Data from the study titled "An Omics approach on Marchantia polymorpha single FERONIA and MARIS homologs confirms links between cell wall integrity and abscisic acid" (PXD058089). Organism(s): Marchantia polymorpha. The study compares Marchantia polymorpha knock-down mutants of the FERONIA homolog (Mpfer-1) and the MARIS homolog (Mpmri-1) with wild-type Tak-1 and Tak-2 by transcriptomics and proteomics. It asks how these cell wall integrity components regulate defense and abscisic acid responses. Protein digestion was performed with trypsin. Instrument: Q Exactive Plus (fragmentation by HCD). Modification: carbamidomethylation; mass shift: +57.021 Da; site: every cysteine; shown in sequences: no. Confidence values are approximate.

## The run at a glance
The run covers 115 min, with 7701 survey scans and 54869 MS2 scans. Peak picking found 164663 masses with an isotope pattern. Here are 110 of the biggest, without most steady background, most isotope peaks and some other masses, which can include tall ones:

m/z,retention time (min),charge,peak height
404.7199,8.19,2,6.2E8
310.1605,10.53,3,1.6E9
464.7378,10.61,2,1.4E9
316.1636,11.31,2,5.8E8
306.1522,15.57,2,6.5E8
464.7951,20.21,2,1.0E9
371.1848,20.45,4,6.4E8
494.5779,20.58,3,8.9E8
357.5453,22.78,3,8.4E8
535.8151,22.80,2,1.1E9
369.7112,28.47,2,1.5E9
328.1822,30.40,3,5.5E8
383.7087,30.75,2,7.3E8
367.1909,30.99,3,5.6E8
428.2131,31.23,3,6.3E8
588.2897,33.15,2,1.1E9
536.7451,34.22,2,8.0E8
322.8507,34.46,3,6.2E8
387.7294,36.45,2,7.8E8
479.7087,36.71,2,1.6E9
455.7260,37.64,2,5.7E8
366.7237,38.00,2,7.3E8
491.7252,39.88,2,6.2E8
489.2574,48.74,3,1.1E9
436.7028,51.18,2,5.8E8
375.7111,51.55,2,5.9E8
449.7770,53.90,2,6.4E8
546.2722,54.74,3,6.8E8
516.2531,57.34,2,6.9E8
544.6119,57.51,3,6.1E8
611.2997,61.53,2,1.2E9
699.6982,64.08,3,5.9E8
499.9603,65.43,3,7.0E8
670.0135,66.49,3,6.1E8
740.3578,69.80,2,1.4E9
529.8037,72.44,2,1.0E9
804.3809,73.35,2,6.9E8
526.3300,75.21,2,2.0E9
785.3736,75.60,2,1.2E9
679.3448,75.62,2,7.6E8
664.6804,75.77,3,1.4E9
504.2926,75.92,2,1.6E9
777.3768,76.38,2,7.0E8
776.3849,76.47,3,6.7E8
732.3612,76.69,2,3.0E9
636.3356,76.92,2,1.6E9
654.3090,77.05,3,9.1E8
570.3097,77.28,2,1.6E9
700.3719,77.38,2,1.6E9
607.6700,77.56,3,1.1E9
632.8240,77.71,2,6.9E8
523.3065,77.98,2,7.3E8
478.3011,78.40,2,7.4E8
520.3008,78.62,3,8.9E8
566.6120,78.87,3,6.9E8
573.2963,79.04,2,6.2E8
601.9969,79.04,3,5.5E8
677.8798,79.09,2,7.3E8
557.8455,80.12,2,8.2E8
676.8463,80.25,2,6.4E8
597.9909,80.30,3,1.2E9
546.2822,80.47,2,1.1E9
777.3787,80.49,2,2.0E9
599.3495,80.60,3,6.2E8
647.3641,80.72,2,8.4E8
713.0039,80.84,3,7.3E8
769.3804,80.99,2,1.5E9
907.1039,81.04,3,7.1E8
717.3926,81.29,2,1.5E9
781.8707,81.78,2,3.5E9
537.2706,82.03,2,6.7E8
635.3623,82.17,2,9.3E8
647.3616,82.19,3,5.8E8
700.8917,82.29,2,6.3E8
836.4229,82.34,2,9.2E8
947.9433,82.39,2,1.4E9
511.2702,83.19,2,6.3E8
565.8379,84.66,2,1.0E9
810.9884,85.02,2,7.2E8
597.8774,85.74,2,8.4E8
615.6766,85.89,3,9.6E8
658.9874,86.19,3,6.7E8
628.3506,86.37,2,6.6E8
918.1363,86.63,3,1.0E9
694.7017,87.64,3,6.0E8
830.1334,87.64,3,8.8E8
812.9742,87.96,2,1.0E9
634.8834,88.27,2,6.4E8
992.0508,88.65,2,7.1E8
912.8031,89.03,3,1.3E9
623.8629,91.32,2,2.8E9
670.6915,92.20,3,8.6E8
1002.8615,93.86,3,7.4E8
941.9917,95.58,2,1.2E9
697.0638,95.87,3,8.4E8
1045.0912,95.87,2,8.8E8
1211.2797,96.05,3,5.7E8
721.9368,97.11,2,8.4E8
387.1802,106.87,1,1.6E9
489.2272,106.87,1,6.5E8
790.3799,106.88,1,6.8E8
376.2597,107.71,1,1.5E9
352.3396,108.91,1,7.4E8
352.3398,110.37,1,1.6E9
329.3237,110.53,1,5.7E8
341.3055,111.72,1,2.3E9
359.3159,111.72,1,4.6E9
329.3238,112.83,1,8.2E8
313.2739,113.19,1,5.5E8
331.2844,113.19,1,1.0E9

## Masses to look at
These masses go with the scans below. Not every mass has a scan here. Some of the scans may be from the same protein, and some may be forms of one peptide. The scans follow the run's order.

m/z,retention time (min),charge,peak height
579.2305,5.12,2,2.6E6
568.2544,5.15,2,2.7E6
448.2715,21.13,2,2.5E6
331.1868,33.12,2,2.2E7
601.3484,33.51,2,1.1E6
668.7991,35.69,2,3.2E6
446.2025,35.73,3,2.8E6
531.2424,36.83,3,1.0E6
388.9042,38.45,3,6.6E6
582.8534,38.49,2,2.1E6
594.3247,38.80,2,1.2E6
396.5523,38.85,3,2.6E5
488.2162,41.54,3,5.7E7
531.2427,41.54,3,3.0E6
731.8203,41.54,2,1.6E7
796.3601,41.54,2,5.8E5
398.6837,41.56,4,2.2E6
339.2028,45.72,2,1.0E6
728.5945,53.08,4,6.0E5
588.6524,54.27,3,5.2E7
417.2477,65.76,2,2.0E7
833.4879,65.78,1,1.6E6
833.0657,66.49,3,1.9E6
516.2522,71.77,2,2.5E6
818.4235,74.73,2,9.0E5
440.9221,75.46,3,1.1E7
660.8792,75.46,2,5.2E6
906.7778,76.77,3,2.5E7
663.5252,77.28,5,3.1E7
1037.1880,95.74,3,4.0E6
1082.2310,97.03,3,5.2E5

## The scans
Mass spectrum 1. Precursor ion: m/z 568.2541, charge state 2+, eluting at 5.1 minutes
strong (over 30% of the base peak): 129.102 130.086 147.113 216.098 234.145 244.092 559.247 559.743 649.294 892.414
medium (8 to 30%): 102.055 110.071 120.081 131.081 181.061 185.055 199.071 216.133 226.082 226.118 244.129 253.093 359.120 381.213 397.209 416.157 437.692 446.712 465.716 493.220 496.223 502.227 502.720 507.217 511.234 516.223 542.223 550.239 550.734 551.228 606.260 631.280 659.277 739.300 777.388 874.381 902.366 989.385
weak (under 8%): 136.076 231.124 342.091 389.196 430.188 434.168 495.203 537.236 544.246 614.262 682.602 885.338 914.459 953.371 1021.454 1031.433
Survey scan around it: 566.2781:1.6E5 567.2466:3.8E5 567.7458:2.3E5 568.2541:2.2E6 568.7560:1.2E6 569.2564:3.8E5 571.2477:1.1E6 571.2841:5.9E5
Ions assigned:
mz,ion
147.113,y1
234.145,y2
381.213,y3
649.294,y5
777.388,y6
389.196,y6++
892.414,y7
446.712,y7++
1021.454,y8
511.234,y8++
244.092,b2
359.120,b3
902.366,b7
989.385,b8
495.203,b8++
129.102,y1-H2O
130.086,y1-NH3
216.133,y2-H2O
631.280,y5-H2O
502.227,y8-H2O++
502.720,y8-NH3++
226.082,b2-H2O
342.091,b3-NH3
885.338,b7-NH3
216.098,a2
559.247,precursor-H2O++
559.743,precursor-NH3++
244.129,int DK
416.157,int H(ox)DF
102.055,immonium E
110.071,immonium H
120.081,immonium F
Peptide: NEDKH(ox)DFSK
Confidence: uncertain
Other candidates: none found
Protein: 60S ribosomal protein L7a (AXG93_3825s1270, A0A176W861), if the peptide is right

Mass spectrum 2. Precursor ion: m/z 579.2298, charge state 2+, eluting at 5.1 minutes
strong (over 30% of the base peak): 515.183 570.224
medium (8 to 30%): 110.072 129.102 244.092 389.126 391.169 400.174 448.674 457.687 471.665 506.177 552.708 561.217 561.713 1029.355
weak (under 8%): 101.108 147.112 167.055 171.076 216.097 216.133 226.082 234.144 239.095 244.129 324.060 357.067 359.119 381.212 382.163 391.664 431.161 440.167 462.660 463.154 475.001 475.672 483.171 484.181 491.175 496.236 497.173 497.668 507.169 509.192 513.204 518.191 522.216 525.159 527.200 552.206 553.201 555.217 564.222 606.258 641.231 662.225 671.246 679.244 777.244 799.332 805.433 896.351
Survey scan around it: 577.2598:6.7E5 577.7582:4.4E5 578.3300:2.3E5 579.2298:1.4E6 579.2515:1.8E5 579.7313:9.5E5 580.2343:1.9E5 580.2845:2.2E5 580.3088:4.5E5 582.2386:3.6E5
Ions assigned: no ion series assigned
Peptide: unassigned

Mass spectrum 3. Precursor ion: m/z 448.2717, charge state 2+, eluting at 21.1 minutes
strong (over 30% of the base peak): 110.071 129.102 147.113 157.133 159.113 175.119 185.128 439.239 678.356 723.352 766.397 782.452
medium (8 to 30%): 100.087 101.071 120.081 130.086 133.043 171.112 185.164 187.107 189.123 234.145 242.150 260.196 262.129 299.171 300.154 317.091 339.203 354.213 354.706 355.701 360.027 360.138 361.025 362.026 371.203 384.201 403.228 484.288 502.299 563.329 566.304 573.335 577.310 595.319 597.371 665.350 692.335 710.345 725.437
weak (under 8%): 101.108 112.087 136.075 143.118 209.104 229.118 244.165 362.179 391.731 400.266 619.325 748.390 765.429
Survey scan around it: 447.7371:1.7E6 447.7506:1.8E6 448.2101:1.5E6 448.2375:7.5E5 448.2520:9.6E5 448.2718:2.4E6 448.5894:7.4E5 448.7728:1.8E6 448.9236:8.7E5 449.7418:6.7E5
Ions assigned:
mz,ion
147.113,y1
234.145,y2
371.203,y3
484.288,y4
597.371,y5
725.437,y6
782.452,y7
391.731,y7++
171.112,b2
299.171,b3
129.102,y1-H2O
130.086,y1-NH3
354.213,y6-H2O++
354.706,y6-NH3++
765.429,y7-NH3
143.118,a2
101.071,immonium Q
101.108,immonium K
110.071,immonium H
Peptide: LGQIIHSK
Confidence: secure
Other candidates: none found
Protein: 60S ribosomal protein L7a (AXG93_3825s1270, A0A176W861)

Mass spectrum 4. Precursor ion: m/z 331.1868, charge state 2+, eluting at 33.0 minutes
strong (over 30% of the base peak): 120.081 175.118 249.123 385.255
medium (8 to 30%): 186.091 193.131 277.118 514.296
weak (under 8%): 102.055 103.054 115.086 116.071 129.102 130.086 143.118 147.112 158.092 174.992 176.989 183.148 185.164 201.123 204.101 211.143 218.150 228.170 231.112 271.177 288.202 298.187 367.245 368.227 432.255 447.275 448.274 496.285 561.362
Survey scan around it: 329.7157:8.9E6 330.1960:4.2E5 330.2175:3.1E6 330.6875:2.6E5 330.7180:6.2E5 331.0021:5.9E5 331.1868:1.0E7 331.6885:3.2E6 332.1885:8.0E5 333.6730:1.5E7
Ions assigned: no ion series assigned
Peptide: none found

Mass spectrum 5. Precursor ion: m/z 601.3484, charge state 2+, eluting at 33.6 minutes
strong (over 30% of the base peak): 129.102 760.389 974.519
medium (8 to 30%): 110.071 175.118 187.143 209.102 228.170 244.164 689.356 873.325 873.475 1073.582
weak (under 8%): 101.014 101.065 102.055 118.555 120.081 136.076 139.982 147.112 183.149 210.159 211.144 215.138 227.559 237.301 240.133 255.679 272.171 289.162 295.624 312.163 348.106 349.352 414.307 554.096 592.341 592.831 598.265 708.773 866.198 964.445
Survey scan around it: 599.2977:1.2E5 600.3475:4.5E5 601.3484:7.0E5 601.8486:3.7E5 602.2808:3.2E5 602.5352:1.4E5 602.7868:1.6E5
Ions assigned:
mz,ion
175.118,y1
689.356,y7
760.389,y8
873.475,y9
974.519,y10
1073.582,y11
228.170,b2
210.159,b2-H2O
211.144,b2-NH3
592.341,precursor-H2O++
592.831,precursor-NH3++
187.143,int TI-CO
215.138,int TI
102.055,immonium E
Peptide: KVTIAGTAEGVR
Confidence: secure
Other candidates: none found
Protein: K Homology domain-containing protein (AXG93_2369s1030, A0A176W7F3)

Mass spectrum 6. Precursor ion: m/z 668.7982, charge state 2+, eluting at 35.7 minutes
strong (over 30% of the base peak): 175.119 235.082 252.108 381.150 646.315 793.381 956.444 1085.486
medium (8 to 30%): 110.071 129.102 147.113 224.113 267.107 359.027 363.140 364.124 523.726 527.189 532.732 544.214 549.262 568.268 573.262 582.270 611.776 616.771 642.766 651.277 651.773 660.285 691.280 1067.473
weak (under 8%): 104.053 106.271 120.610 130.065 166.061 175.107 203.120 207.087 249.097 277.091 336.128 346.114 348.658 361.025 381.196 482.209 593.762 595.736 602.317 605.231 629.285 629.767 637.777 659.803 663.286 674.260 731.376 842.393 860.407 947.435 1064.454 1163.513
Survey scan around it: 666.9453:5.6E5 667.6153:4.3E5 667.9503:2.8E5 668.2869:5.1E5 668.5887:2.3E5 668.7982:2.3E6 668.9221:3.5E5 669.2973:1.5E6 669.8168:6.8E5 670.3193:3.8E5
Ions assigned:
mz,ion
175.119,y1
549.262,y5
646.315,y6
793.381,y7
956.444,y8
1085.486,y9
611.776,y10++
252.108,b2
381.150,b3
544.214,b4
691.280,b5
629.285,y6-NH3
1067.473,y9-H2O
235.082,b2-NH3
363.140,b3-H2O
364.124,b3-NH3
527.189,b4-NH3
674.260,b5-NH3
224.113,a2
663.286,a5
660.285,precursor-NH3++
249.097,int HE-H2O
267.107,int HE
110.071,immonium H
Peptide: NHEYFPGTTDR
Confidence: secure
Other candidates: none found
Protein: K Homology domain-containing protein (AXG93_2369s1030, A0A176W7F3)

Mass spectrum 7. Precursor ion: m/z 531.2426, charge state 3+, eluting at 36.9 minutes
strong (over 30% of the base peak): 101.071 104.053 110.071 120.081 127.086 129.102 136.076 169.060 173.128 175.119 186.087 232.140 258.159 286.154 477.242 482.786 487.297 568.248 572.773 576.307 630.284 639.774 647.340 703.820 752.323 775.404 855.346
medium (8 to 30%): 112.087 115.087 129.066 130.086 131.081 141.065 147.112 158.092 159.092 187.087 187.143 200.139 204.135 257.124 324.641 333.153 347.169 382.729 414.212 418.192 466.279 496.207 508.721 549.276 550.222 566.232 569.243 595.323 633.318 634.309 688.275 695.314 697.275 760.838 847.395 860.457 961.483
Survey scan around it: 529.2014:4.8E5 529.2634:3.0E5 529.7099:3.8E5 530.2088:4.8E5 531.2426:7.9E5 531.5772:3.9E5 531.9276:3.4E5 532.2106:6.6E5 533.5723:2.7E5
Ions assigned:
mz,ion
147.112,y1
466.279,y3
595.323,y4
572.773,y8++
630.284,y9++
703.820,y10++
760.838,y11++
186.087,b2
333.153,b3
129.102,y1-H2O
130.086,y1-NH3
347.169,y5-NH3++
695.314,y10-NH3++
752.323,y11-NH3++
169.060,b2-NH3
158.092,a2
550.222,int N(deam)DRY
112.087,immonium R-NH3
120.081,immonium F
136.076,immonium Y
Peptide: ANFN(deam)DRYDEYRK
Confidence: secure
Other candidates: none found
Protein: 60S ribosomal protein L7a (AXG93_3825s1270, A0A176W861)

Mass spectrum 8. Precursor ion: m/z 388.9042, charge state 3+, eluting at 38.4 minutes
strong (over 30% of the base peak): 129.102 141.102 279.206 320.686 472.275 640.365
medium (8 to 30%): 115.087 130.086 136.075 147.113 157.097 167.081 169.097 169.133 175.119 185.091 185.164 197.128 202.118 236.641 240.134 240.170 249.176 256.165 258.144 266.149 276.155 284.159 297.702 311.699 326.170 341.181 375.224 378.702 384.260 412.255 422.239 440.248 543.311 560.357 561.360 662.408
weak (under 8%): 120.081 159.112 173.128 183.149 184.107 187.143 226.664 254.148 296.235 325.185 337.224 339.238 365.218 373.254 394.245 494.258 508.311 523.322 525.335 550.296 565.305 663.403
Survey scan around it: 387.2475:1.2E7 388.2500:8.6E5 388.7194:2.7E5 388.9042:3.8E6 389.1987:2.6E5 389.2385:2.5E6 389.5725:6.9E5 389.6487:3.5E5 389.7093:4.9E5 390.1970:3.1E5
Ions assigned:
mz,ion
147.113,y1
276.155,y2
375.224,y3
472.275,y4
236.641,y4++
543.311,y5
640.365,y6
320.686,y6++
339.238,b3
525.335,b5
311.699,b6++
129.102,y1-H2O
130.086,y1-NH3
258.144,y2-H2O
508.311,b5-NH3
266.149,int PAP
284.159,int PSV
326.170,int PVE
365.218,int VPAP
412.255,int KPSV
494.258,int PAPVE
Peptide: IKPSVPAPVEK
Confidence: secure
Other candidates: none found
Protein: a variant or close relative of 60S ribosomal protein L7a (AXG93_3825s1270, A0A176W861)

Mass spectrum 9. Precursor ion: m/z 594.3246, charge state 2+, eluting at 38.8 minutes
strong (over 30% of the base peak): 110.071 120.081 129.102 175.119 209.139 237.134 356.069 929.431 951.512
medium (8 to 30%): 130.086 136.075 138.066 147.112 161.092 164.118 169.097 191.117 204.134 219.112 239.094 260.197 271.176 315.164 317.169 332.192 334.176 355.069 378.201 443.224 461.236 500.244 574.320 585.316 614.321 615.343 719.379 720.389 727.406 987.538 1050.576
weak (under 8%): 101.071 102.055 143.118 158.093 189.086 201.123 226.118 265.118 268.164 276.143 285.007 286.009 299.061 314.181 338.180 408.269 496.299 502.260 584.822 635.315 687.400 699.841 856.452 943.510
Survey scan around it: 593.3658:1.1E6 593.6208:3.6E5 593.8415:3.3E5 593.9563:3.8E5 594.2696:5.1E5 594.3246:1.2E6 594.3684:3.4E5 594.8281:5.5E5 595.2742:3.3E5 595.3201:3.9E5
Ions assigned:
mz,ion
147.112,y1
204.134,y2
332.192,y3
461.236,y4
574.320,y5
687.400,y6
951.512,y8
1050.576,y9
237.134,b2
338.180,b3
614.321,b5
727.406,b6
856.452,b7
129.102,y1-H2O
130.086,y1-NH3
314.181,y3-H2O
315.164,y3-NH3
443.224,y4-H2O
209.139,a2
585.316,precursor-H2O++
201.123,int VT
265.118,int TY
378.201,int TYL
101.071,immonium Q
102.055,immonium E
110.071,immonium H
136.075,immonium Y
Peptide: HVTYLIEQGK
Confidence: secure
Other candidates: none found
Protein: 60S ribosomal protein L7a (AXG93_3825s1270, A0A176W861)

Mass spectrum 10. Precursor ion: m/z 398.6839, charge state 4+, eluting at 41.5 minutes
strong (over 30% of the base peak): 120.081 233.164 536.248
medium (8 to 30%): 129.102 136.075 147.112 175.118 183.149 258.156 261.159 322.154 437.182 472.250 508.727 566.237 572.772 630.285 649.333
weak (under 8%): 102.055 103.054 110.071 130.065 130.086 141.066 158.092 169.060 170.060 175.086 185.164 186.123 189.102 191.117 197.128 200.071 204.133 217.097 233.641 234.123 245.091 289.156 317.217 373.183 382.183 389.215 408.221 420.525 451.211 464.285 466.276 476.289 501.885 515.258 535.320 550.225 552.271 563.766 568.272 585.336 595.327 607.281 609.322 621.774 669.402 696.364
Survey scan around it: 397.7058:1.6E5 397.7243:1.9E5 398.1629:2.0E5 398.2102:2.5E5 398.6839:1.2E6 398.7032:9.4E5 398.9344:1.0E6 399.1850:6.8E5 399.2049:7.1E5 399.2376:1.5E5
The same neutral mass as scan 7, at another charge, but 5 min later. Recurring here: that scan's y1, y3, y8++ and y9++.
Ions assigned:
mz,ion
147.112,y1
466.276,y3
233.641,y3++
515.258,y7++
572.772,y8++
382.183,y8+++
630.285,y9++
420.525,y9+++
129.102,y1-H2O
130.086,y1-NH3
289.156,y4-H2O++
563.766,y8-H2O++
621.774,y9-NH3++
169.060,b2-NH3
158.092,a2
550.225,int N(deam)DRY
102.055,immonium E
120.081,immonium F
136.075,immonium Y
Peptide: ANFN(deam)DRYDEYRK
Confidence: secure
Other candidates: none found
Protein: 60S ribosomal protein L7a (AXG93_3825s1270, A0A176W861)

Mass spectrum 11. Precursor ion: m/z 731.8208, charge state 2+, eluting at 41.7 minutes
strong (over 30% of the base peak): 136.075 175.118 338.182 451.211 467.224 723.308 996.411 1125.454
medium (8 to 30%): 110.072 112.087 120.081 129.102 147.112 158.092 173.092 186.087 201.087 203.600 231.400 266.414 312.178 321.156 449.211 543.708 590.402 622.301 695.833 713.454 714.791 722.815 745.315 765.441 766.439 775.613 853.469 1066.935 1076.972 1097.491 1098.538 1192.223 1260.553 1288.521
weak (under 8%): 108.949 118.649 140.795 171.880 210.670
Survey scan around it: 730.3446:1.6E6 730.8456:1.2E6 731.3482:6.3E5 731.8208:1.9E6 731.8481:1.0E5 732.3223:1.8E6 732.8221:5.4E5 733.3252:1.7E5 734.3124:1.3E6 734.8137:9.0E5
Ions assigned:
mz,ion
175.118,y1
338.182,y2
467.224,y3
745.315,y5
451.211,y6++
186.087,b2
996.411,b8
1125.454,b9
1288.521,b10
321.156,y2-NH3
449.211,y3-H2O
158.092,a2
722.815,precursor-H2O++
723.308,precursor-NH3++
112.087,immonium R-NH3
120.081,immonium F
136.075,immonium Y
Peptide: ANFNDRYDEYR
Confidence: secure
Other candidates: none found
Protein: 60S ribosomal protein L7a (AXG93_3825s1270, A0A176W861)

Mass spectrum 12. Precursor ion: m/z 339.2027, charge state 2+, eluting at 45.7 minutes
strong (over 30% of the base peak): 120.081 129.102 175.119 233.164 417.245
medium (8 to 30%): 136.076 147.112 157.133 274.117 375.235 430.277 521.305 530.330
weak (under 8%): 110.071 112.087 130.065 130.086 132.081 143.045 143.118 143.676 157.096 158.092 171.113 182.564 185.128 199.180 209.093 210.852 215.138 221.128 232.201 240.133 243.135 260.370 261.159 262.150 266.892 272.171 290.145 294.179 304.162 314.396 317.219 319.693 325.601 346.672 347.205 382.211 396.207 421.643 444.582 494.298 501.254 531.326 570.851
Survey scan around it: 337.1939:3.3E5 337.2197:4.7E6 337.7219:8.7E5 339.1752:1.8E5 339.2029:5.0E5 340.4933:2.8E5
Ions assigned: no ion series assigned
Peptide: no reliable match

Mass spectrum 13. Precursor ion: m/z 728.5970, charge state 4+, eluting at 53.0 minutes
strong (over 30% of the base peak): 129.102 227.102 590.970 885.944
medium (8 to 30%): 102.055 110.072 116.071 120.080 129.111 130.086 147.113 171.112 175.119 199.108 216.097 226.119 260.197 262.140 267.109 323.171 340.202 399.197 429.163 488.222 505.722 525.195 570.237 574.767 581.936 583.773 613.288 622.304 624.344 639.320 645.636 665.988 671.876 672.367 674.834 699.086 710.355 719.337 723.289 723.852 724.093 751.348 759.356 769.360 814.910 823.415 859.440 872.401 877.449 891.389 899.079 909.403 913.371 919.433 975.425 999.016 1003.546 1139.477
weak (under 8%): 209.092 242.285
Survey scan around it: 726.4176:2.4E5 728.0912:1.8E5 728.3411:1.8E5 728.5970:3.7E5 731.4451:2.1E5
Ions assigned:
mz,ion
147.113,y1
260.197,y2
1003.546,y9
671.876,y12++
885.944,y16++
590.970,y16+++
999.016,y18++
199.108,b3++
913.371,b7
505.722,b8++
1139.477,b9
570.237,b9++
129.102,y1-H2O
130.086,y1-NH3
877.449,y16-NH3++
340.202,int PNK
429.163,int PESD
525.195,int HEEE
102.055,immonium E
110.072,immonium H
Peptide: KMHEEEEPEPESDPNKPYSLGPEIK isolated at M+2
Confidence: probable
Other candidates: none found
Protein: Uncharacterized protein (AXG93_3384s1600, A0A176WHQ8)

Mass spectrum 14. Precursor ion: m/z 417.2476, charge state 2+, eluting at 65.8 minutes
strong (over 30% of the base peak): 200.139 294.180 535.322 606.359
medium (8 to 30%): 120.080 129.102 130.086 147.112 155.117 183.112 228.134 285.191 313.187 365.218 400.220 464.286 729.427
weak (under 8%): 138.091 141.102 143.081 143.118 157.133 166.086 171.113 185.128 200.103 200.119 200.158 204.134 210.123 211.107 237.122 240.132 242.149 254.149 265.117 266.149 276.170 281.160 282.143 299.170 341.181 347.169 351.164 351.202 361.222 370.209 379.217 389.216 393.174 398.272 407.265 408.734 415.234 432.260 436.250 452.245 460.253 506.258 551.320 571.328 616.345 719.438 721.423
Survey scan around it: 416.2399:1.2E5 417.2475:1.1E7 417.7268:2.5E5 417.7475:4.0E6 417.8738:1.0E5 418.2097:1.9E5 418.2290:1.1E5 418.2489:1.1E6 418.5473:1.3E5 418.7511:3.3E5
Ions assigned:
mz,ion
147.112,y1
294.180,y2
407.265,y3
464.286,y4
535.322,y5
606.359,y6
719.438,y7
228.134,b2
299.170,b3
370.209,b4
129.102,y1-H2O
130.086,y1-NH3
276.170,y2-H2O
210.123,b2-H2O
211.107,b2-NH3
281.160,b3-H2O
282.143,b3-NH3
200.139,a2
408.734,precursor-NH3++
143.081,int AA
143.118,int GL-CO
157.133,int LA-CO
171.113,int GL
185.128,int LA
200.103,int AAG
242.149,int AGL
313.187,int LAAG
389.216,int AGLF
120.080,immonium F
Peptide: NLAAGLFK
Confidence: secure
Other candidates: none found
Protein: a variant or close relative of 60S ribosomal protein L7a (AXG93_3825s1270, A0A176W861)

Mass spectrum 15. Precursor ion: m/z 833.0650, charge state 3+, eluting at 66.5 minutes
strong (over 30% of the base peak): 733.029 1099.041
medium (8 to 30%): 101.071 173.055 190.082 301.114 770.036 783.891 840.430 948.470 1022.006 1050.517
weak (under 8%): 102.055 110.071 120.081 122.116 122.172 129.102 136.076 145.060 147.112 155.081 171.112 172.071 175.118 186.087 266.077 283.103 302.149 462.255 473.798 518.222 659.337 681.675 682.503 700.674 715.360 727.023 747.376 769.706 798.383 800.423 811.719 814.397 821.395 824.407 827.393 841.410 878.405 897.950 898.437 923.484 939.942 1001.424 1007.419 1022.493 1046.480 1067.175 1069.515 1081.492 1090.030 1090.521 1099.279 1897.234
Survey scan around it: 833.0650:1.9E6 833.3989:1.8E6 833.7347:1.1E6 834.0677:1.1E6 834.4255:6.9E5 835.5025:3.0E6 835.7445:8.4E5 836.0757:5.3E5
Ions assigned:
mz,ion
175.118,y1
747.376,y7
1046.480,y10
715.360,y13++
783.891,y14++
840.430,y15++
897.950,y16++
948.470,y17++
1022.006,y18++
1050.517,y19++
1099.041,y20++
733.029,y20+++
173.055,b2
301.114,b3
1090.030,y20-H2O++
1090.521,y20-NH3++
283.103,b3-H2O
145.060,a2
827.393,precursor-NH3+++
155.081,int PG
186.087,int GQ
302.149,int PGF
518.222,int PGFTD
101.071,immonium Q
110.071,immonium H
120.081,immonium F
Peptide: DGQPGFTDLHNLRPSDANVNSSR
Confidence: secure
Other candidates: none found
Protein: Endonuclease I (AXG93_3582s1100, A0A176W0V0)

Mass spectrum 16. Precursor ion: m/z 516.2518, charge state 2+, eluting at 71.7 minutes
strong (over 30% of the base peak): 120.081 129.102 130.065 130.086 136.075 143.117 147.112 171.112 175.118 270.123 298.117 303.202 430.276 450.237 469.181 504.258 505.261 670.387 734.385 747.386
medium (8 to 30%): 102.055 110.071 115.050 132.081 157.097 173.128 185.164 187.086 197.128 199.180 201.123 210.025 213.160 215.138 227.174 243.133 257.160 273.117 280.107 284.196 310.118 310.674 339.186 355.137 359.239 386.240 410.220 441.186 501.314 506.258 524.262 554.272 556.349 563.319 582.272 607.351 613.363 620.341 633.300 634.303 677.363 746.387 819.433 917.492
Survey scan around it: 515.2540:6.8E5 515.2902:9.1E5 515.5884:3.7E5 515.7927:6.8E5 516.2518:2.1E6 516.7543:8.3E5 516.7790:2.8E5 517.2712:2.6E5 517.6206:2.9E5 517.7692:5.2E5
Ions assigned:
mz,ion
147.112,y1
303.202,y3
450.237,y4
563.319,y5
620.341,y6
310.674,y6++
677.363,y7
339.186,y7++
734.385,y8
298.117,b2
355.137,b3
469.181,b5
129.102,y1-H2O
130.086,y1-NH3
386.240,y4-CH4SO
613.363,y7-CH4SO
670.387,y8-CH4SO
280.107,b2-H2O
270.123,a2
441.186,a5
Peptide: (pyro)-QWGGGIM(ox)GVK
Confidence: secure
Other candidates: none found
Protein: 60S ribosomal protein L7a (AXG93_3825s1270, A0A176W861)

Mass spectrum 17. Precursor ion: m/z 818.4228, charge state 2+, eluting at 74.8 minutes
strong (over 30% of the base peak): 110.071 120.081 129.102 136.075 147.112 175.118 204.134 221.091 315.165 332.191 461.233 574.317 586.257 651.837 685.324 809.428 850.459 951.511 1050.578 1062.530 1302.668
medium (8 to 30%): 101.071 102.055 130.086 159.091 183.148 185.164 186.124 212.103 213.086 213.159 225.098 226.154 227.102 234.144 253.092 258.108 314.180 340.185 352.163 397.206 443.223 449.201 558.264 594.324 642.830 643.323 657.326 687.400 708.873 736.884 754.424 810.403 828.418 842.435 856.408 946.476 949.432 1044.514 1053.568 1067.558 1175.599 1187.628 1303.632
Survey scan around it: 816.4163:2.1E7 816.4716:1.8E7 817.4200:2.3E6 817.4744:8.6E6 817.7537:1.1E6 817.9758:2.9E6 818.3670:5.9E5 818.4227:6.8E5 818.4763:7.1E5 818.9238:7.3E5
Against scan 9, this peptide measures about 448.20 Da heavier. Shared peaks include that scan's y1, y2, y3, y4, y5, y6, y8 and y9. Moved by the same mass: scan 9's b2 to 685.324 (b6 here), b5 to 1062.530 (b9 here), b6 to 1175.599 (b10 here).
Ions assigned:
mz,ion
147.112,y1
204.134,y2
332.191,y3
461.233,y4
574.317,y5
687.400,y6
850.459,y7
951.511,y8
1050.578,y9
1187.628,y10
594.324,y10++
1302.668,y11
651.837,y11++
736.884,y13++
221.091,b2
449.201,b4
586.257,b5
685.324,b6
949.432,b8
1062.530,b9
1175.599,b10
129.102,y1-H2O
130.086,y1-NH3
186.124,y2-H2O
314.180,y3-H2O
315.165,y3-NH3
443.223,y4-H2O
642.830,y11-H2O++
643.323,y11-NH3++
1044.514,b9-H2O
558.264,a5
809.428,precursor-H2O++
225.098,int N(deam)H-CO
253.092,int N(deam)H
258.108,int EQ
352.163,int N(deam)HV
101.071,immonium Q
102.055,immonium E
110.071,immonium H
136.075,immonium Y
Peptide: YGLN(deam)HVTYLIEQGK
Confidence: favoured
Other candidates: YGIN(deam)HVTYLIEQGK [outside chance]
The I/L forms fit the peaks equally well.
Protein: 60S ribosomal protein L7a (AXG93_3825s1270, A0A176W861)

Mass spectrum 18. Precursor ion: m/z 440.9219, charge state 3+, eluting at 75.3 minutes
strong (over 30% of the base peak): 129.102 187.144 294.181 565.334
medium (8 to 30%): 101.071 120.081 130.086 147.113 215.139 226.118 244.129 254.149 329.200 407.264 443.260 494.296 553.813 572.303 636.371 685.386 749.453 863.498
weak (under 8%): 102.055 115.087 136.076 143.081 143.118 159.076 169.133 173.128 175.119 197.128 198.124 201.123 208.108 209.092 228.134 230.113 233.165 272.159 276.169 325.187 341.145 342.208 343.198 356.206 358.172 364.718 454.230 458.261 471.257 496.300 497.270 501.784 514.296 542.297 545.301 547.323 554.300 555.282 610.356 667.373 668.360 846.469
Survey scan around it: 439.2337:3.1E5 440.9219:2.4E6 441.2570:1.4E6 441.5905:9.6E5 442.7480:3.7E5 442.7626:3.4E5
Ions assigned:
mz,ion
147.113,y1
294.181,y2
407.264,y3
494.296,y4
565.334,y5
636.371,y6
749.453,y7
863.498,y8
496.300,y9++
553.813,y10++
610.356,y11++
215.139,b2
458.261,b4
572.303,b5
685.386,b6
343.198,b6++
514.296,b10++
129.102,y1-H2O
130.086,y1-NH3
276.169,y2-H2O
547.323,y5-H2O
846.469,y8-NH3
545.301,y10-NH3++
197.128,b2-H2O
555.282,b5-NH3
667.373,b6-H2O
668.360,b6-NH3
187.144,a2
115.087,int AA-CO
143.081,int AA
159.076,int AS
173.128,int SL-CO
201.123,int SL
228.134,int NL
230.113,int AAS
244.129,int DK
254.149,int ASL-H2O
272.159,int ASL
358.172,int DKN
471.257,int LDKN
120.081,immonium F
Peptide: TLDKNLAASLFK
Confidence: secure
Other candidates: none found
Protein: 60S ribosomal protein L7a (AXG93_3825s1270, A0A176W861)

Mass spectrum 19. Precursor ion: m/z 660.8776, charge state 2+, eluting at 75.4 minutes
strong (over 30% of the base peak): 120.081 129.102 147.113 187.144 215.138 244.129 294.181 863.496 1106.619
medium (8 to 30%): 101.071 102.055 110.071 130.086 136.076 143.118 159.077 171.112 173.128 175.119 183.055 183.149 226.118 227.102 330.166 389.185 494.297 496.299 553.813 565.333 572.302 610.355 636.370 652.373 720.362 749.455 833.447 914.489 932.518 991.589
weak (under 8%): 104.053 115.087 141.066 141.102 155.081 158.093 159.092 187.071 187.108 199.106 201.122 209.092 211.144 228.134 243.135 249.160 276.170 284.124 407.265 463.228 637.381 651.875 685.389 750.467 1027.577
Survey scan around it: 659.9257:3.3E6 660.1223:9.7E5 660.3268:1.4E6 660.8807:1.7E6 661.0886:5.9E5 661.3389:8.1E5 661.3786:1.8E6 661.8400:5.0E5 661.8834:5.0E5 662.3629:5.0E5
Same neutral mass as scan 18, in a different charge state and at about the same time. The peaks in common include that scan's y4, y5, y6, y7, y8, y9++, y10++ and y11++.
Ions assigned:
mz,ion
147.113,y1
294.181,y2
407.265,y3
494.297,y4
565.333,y5
636.370,y6
749.455,y7
863.496,y8
991.589,y9
496.299,y9++
1106.619,y10
553.813,y10++
610.355,y11++
215.138,b2
330.166,b3
572.302,b5
685.389,b6
914.489,b9
1027.577,b10
129.102,y1-H2O
130.086,y1-NH3
276.170,y2-H2O
187.144,a2
651.875,precursor-H2O++
141.066,int AS-H2O
159.077,int AS
173.128,int SL-CO
201.122,int SL
228.134,int NL
244.129,int DK
120.081,immonium F
Peptide: TLDKNLAASLFK
Confidence: secure
Other candidates: none found
Protein: 60S ribosomal protein L7a (AXG93_3825s1270, A0A176W861)

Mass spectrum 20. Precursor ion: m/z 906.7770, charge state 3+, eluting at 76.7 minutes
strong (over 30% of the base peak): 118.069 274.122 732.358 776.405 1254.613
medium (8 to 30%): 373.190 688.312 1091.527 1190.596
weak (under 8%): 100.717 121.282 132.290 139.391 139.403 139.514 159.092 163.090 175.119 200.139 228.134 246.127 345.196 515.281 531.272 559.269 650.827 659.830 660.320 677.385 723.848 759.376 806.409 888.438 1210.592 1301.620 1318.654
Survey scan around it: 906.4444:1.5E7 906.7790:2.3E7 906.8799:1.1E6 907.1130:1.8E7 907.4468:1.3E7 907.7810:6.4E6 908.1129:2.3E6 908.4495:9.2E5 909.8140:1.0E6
Ions assigned: no ion series assigned
Peptide: not identified

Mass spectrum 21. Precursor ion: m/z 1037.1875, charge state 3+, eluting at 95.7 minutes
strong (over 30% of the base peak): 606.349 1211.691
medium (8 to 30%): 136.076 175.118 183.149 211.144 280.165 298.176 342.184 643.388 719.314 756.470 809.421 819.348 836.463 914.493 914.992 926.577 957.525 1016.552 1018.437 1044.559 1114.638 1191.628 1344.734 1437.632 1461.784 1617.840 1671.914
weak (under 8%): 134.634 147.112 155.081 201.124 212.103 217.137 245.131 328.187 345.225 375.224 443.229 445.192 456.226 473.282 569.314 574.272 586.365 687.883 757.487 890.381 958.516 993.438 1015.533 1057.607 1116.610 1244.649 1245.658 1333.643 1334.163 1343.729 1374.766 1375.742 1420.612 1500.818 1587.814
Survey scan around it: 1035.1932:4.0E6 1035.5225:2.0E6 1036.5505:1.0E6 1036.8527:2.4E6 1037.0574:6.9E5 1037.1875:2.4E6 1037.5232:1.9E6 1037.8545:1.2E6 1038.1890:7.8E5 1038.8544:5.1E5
Ions assigned:
mz,ion
175.118,y1
345.225,y3
473.282,y4
586.365,y5
643.388,y6
756.470,y7
926.577,y9
1057.607,y10
1114.638,y11
1211.691,y12
606.349,y12++
1374.766,y13
687.883,y13++
1461.784,y14
1671.914,y16
836.463,y16++
201.124,b2
445.192,b4
819.348,b7
890.381,b8
1018.437,b9
1437.632,b13
1420.612,b13-NH3
155.081,int PG
183.149,int PI-CO
211.144,int PI
212.103,int PN
280.165,int PIS-H2O
298.176,int PIS
456.226,int PGMGL
569.314,int PGMGLL
136.076,immonium Y
Peptide: LSEDPNYAQYANAPISYPGMGLLGIQGLR isolated at M+1
Confidence: secure
Other candidates: none found
Protein: K Homology domain-containing protein (AXG93_2369s1030, A0A176W7F3)

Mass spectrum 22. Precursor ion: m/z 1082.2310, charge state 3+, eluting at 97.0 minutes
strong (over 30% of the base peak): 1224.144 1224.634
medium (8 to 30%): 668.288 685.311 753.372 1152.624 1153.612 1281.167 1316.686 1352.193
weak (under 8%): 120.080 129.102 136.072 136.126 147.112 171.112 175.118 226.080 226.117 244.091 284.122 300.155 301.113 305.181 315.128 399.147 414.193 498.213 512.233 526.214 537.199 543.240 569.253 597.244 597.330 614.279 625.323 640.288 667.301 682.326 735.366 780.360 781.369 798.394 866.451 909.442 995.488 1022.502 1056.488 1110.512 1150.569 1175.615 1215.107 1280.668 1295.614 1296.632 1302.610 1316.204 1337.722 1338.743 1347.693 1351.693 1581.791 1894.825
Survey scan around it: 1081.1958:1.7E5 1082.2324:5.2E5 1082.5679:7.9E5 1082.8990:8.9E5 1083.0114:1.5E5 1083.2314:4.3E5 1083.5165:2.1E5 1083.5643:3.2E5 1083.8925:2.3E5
Ions assigned:
mz,ion
147.112,y1
305.181,y3
1152.624,y10
1337.722,y12
1581.791,y14
1175.615,y21++
1224.144,y22++
1280.668,y23++
1316.204,y24++
1351.693,y25++
171.112,b2
300.155,b3
414.193,b4
543.240,b5
614.279,b6
685.311,b7
798.394,b8
129.102,y1-H2O
1215.107,y22-H2O++
526.214,b5-NH3
597.244,b6-NH3
667.301,b7-H2O
668.288,b7-NH3
781.369,b8-NH3
284.122,int PGE
301.113,int GEN
315.128,int NEA
399.147,int PGED
512.233,int PGEDL
735.366,int PLTFEF
120.080,immonium F
1281.167,y23++ M+1
1352.193,y25++ M+1
Peptide: LGENEAALPGEDLLQIEDGKPLTFEFLTGK
Confidence: probable
Other candidates: none found
Protein: VWFA domain-containing protein (AXG93_1474s1110, A0A176WCT3)

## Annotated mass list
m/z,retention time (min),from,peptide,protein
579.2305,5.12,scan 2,unknown,-
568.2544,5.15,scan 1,NEDKH(ox)DFSK (only a guess),"60S ribosomal protein L7a (A0A176W861), if the peptide is right"
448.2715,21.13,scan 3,LGQIIHSK,60S ribosomal protein L7a (A0A176W861)
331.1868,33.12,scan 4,unknown,-
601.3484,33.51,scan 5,KVTIAGTAEGVR,K Homology domain-containing protein (A0A176W7F3)
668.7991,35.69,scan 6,NHEYFPGTTDR,K Homology domain-containing protein (A0A176W7F3)
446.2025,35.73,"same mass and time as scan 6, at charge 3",NHEYFPGTTDR,K Homology domain-containing protein (A0A176W7F3)
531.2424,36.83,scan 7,ANFN(deam)DRYDEYRK,60S ribosomal protein L7a (A0A176W861)
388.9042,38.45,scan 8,IKPSVPAPVEK,a variant or close relative of 60S ribosomal protein L7a (A0A176W861)
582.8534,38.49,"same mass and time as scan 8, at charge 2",IKPSVPAPVEK,a variant or close relative of 60S ribosomal protein L7a (A0A176W861)
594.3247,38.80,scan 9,HVTYLIEQGK,60S ribosomal protein L7a (A0A176W861)
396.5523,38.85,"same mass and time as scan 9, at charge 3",HVTYLIEQGK,60S ribosomal protein L7a (A0A176W861)
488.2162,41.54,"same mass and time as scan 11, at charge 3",ANFNDRYDEYR,60S ribosomal protein L7a (A0A176W861)
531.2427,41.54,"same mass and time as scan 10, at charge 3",ANFN(deam)DRYDEYRK,60S ribosomal protein L7a (A0A176W861)
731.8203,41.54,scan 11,ANFNDRYDEYR,60S ribosomal protein L7a (A0A176W861)
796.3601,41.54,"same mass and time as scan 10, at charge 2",ANFN(deam)DRYDEYRK,60S ribosomal protein L7a (A0A176W861)
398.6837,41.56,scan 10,ANFN(deam)DRYDEYRK,60S ribosomal protein L7a (A0A176W861)
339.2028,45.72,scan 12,unknown,-
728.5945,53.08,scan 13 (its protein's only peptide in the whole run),KMHEEEEPEPESDPNKPYSLGPEIK isolated at M+2,Uncharacterized protein (A0A176WHQ8) (rests on one peptide)
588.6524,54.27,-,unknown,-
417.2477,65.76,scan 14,NLAAGLFK,a variant or close relative of 60S ribosomal protein L7a (A0A176W861)
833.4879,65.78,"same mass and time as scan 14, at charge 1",NLAAGLFK,a variant or close relative of 60S ribosomal protein L7a (A0A176W861)
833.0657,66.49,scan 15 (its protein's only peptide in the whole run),DGQPGFTDLHNLRPSDANVNSSR,Endonuclease I (A0A176W0V0) (rests on one peptide)
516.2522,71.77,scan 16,(pyro)-QWGGGIM(ox)GVK,60S ribosomal protein L7a (A0A176W861)
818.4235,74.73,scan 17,YGLN(deam)HVTYLIEQGK (I or L uncertain),60S ribosomal protein L7a (A0A176W861)
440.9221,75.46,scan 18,TLDKNLAASLFK,60S ribosomal protein L7a (A0A176W861)
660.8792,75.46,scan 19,TLDKNLAASLFK,60S ribosomal protein L7a (A0A176W861)
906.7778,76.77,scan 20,unknown,-
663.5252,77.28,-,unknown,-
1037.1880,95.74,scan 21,LSEDPNYAQYANAPISYPGMGLLGIQGLR isolated at M+1,K Homology domain-containing protein (A0A176W7F3)
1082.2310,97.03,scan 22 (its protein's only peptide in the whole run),LGENEAALPGEDLLQIEDGKPLTFEFLTGK,VWFA domain-containing protein (A0A176WCT3) (rests on one peptide)

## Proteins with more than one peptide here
- Scans 3, 7, 8, 9, 10, 11, 14, 16, 17, 18 and 19: 9 peptides of 60S ribosomal protein L7a (AXG93_3825s1270, A0A176W861) or of its close relatives. Scan 1 may belong here too.
- Scans 5, 6 and 21: 3 peptides of K Homology domain-containing protein (AXG93_2369s1030, A0A176W7F3). These scans cover residues 71-81, 188-216 and 321-332 of its 373 residues.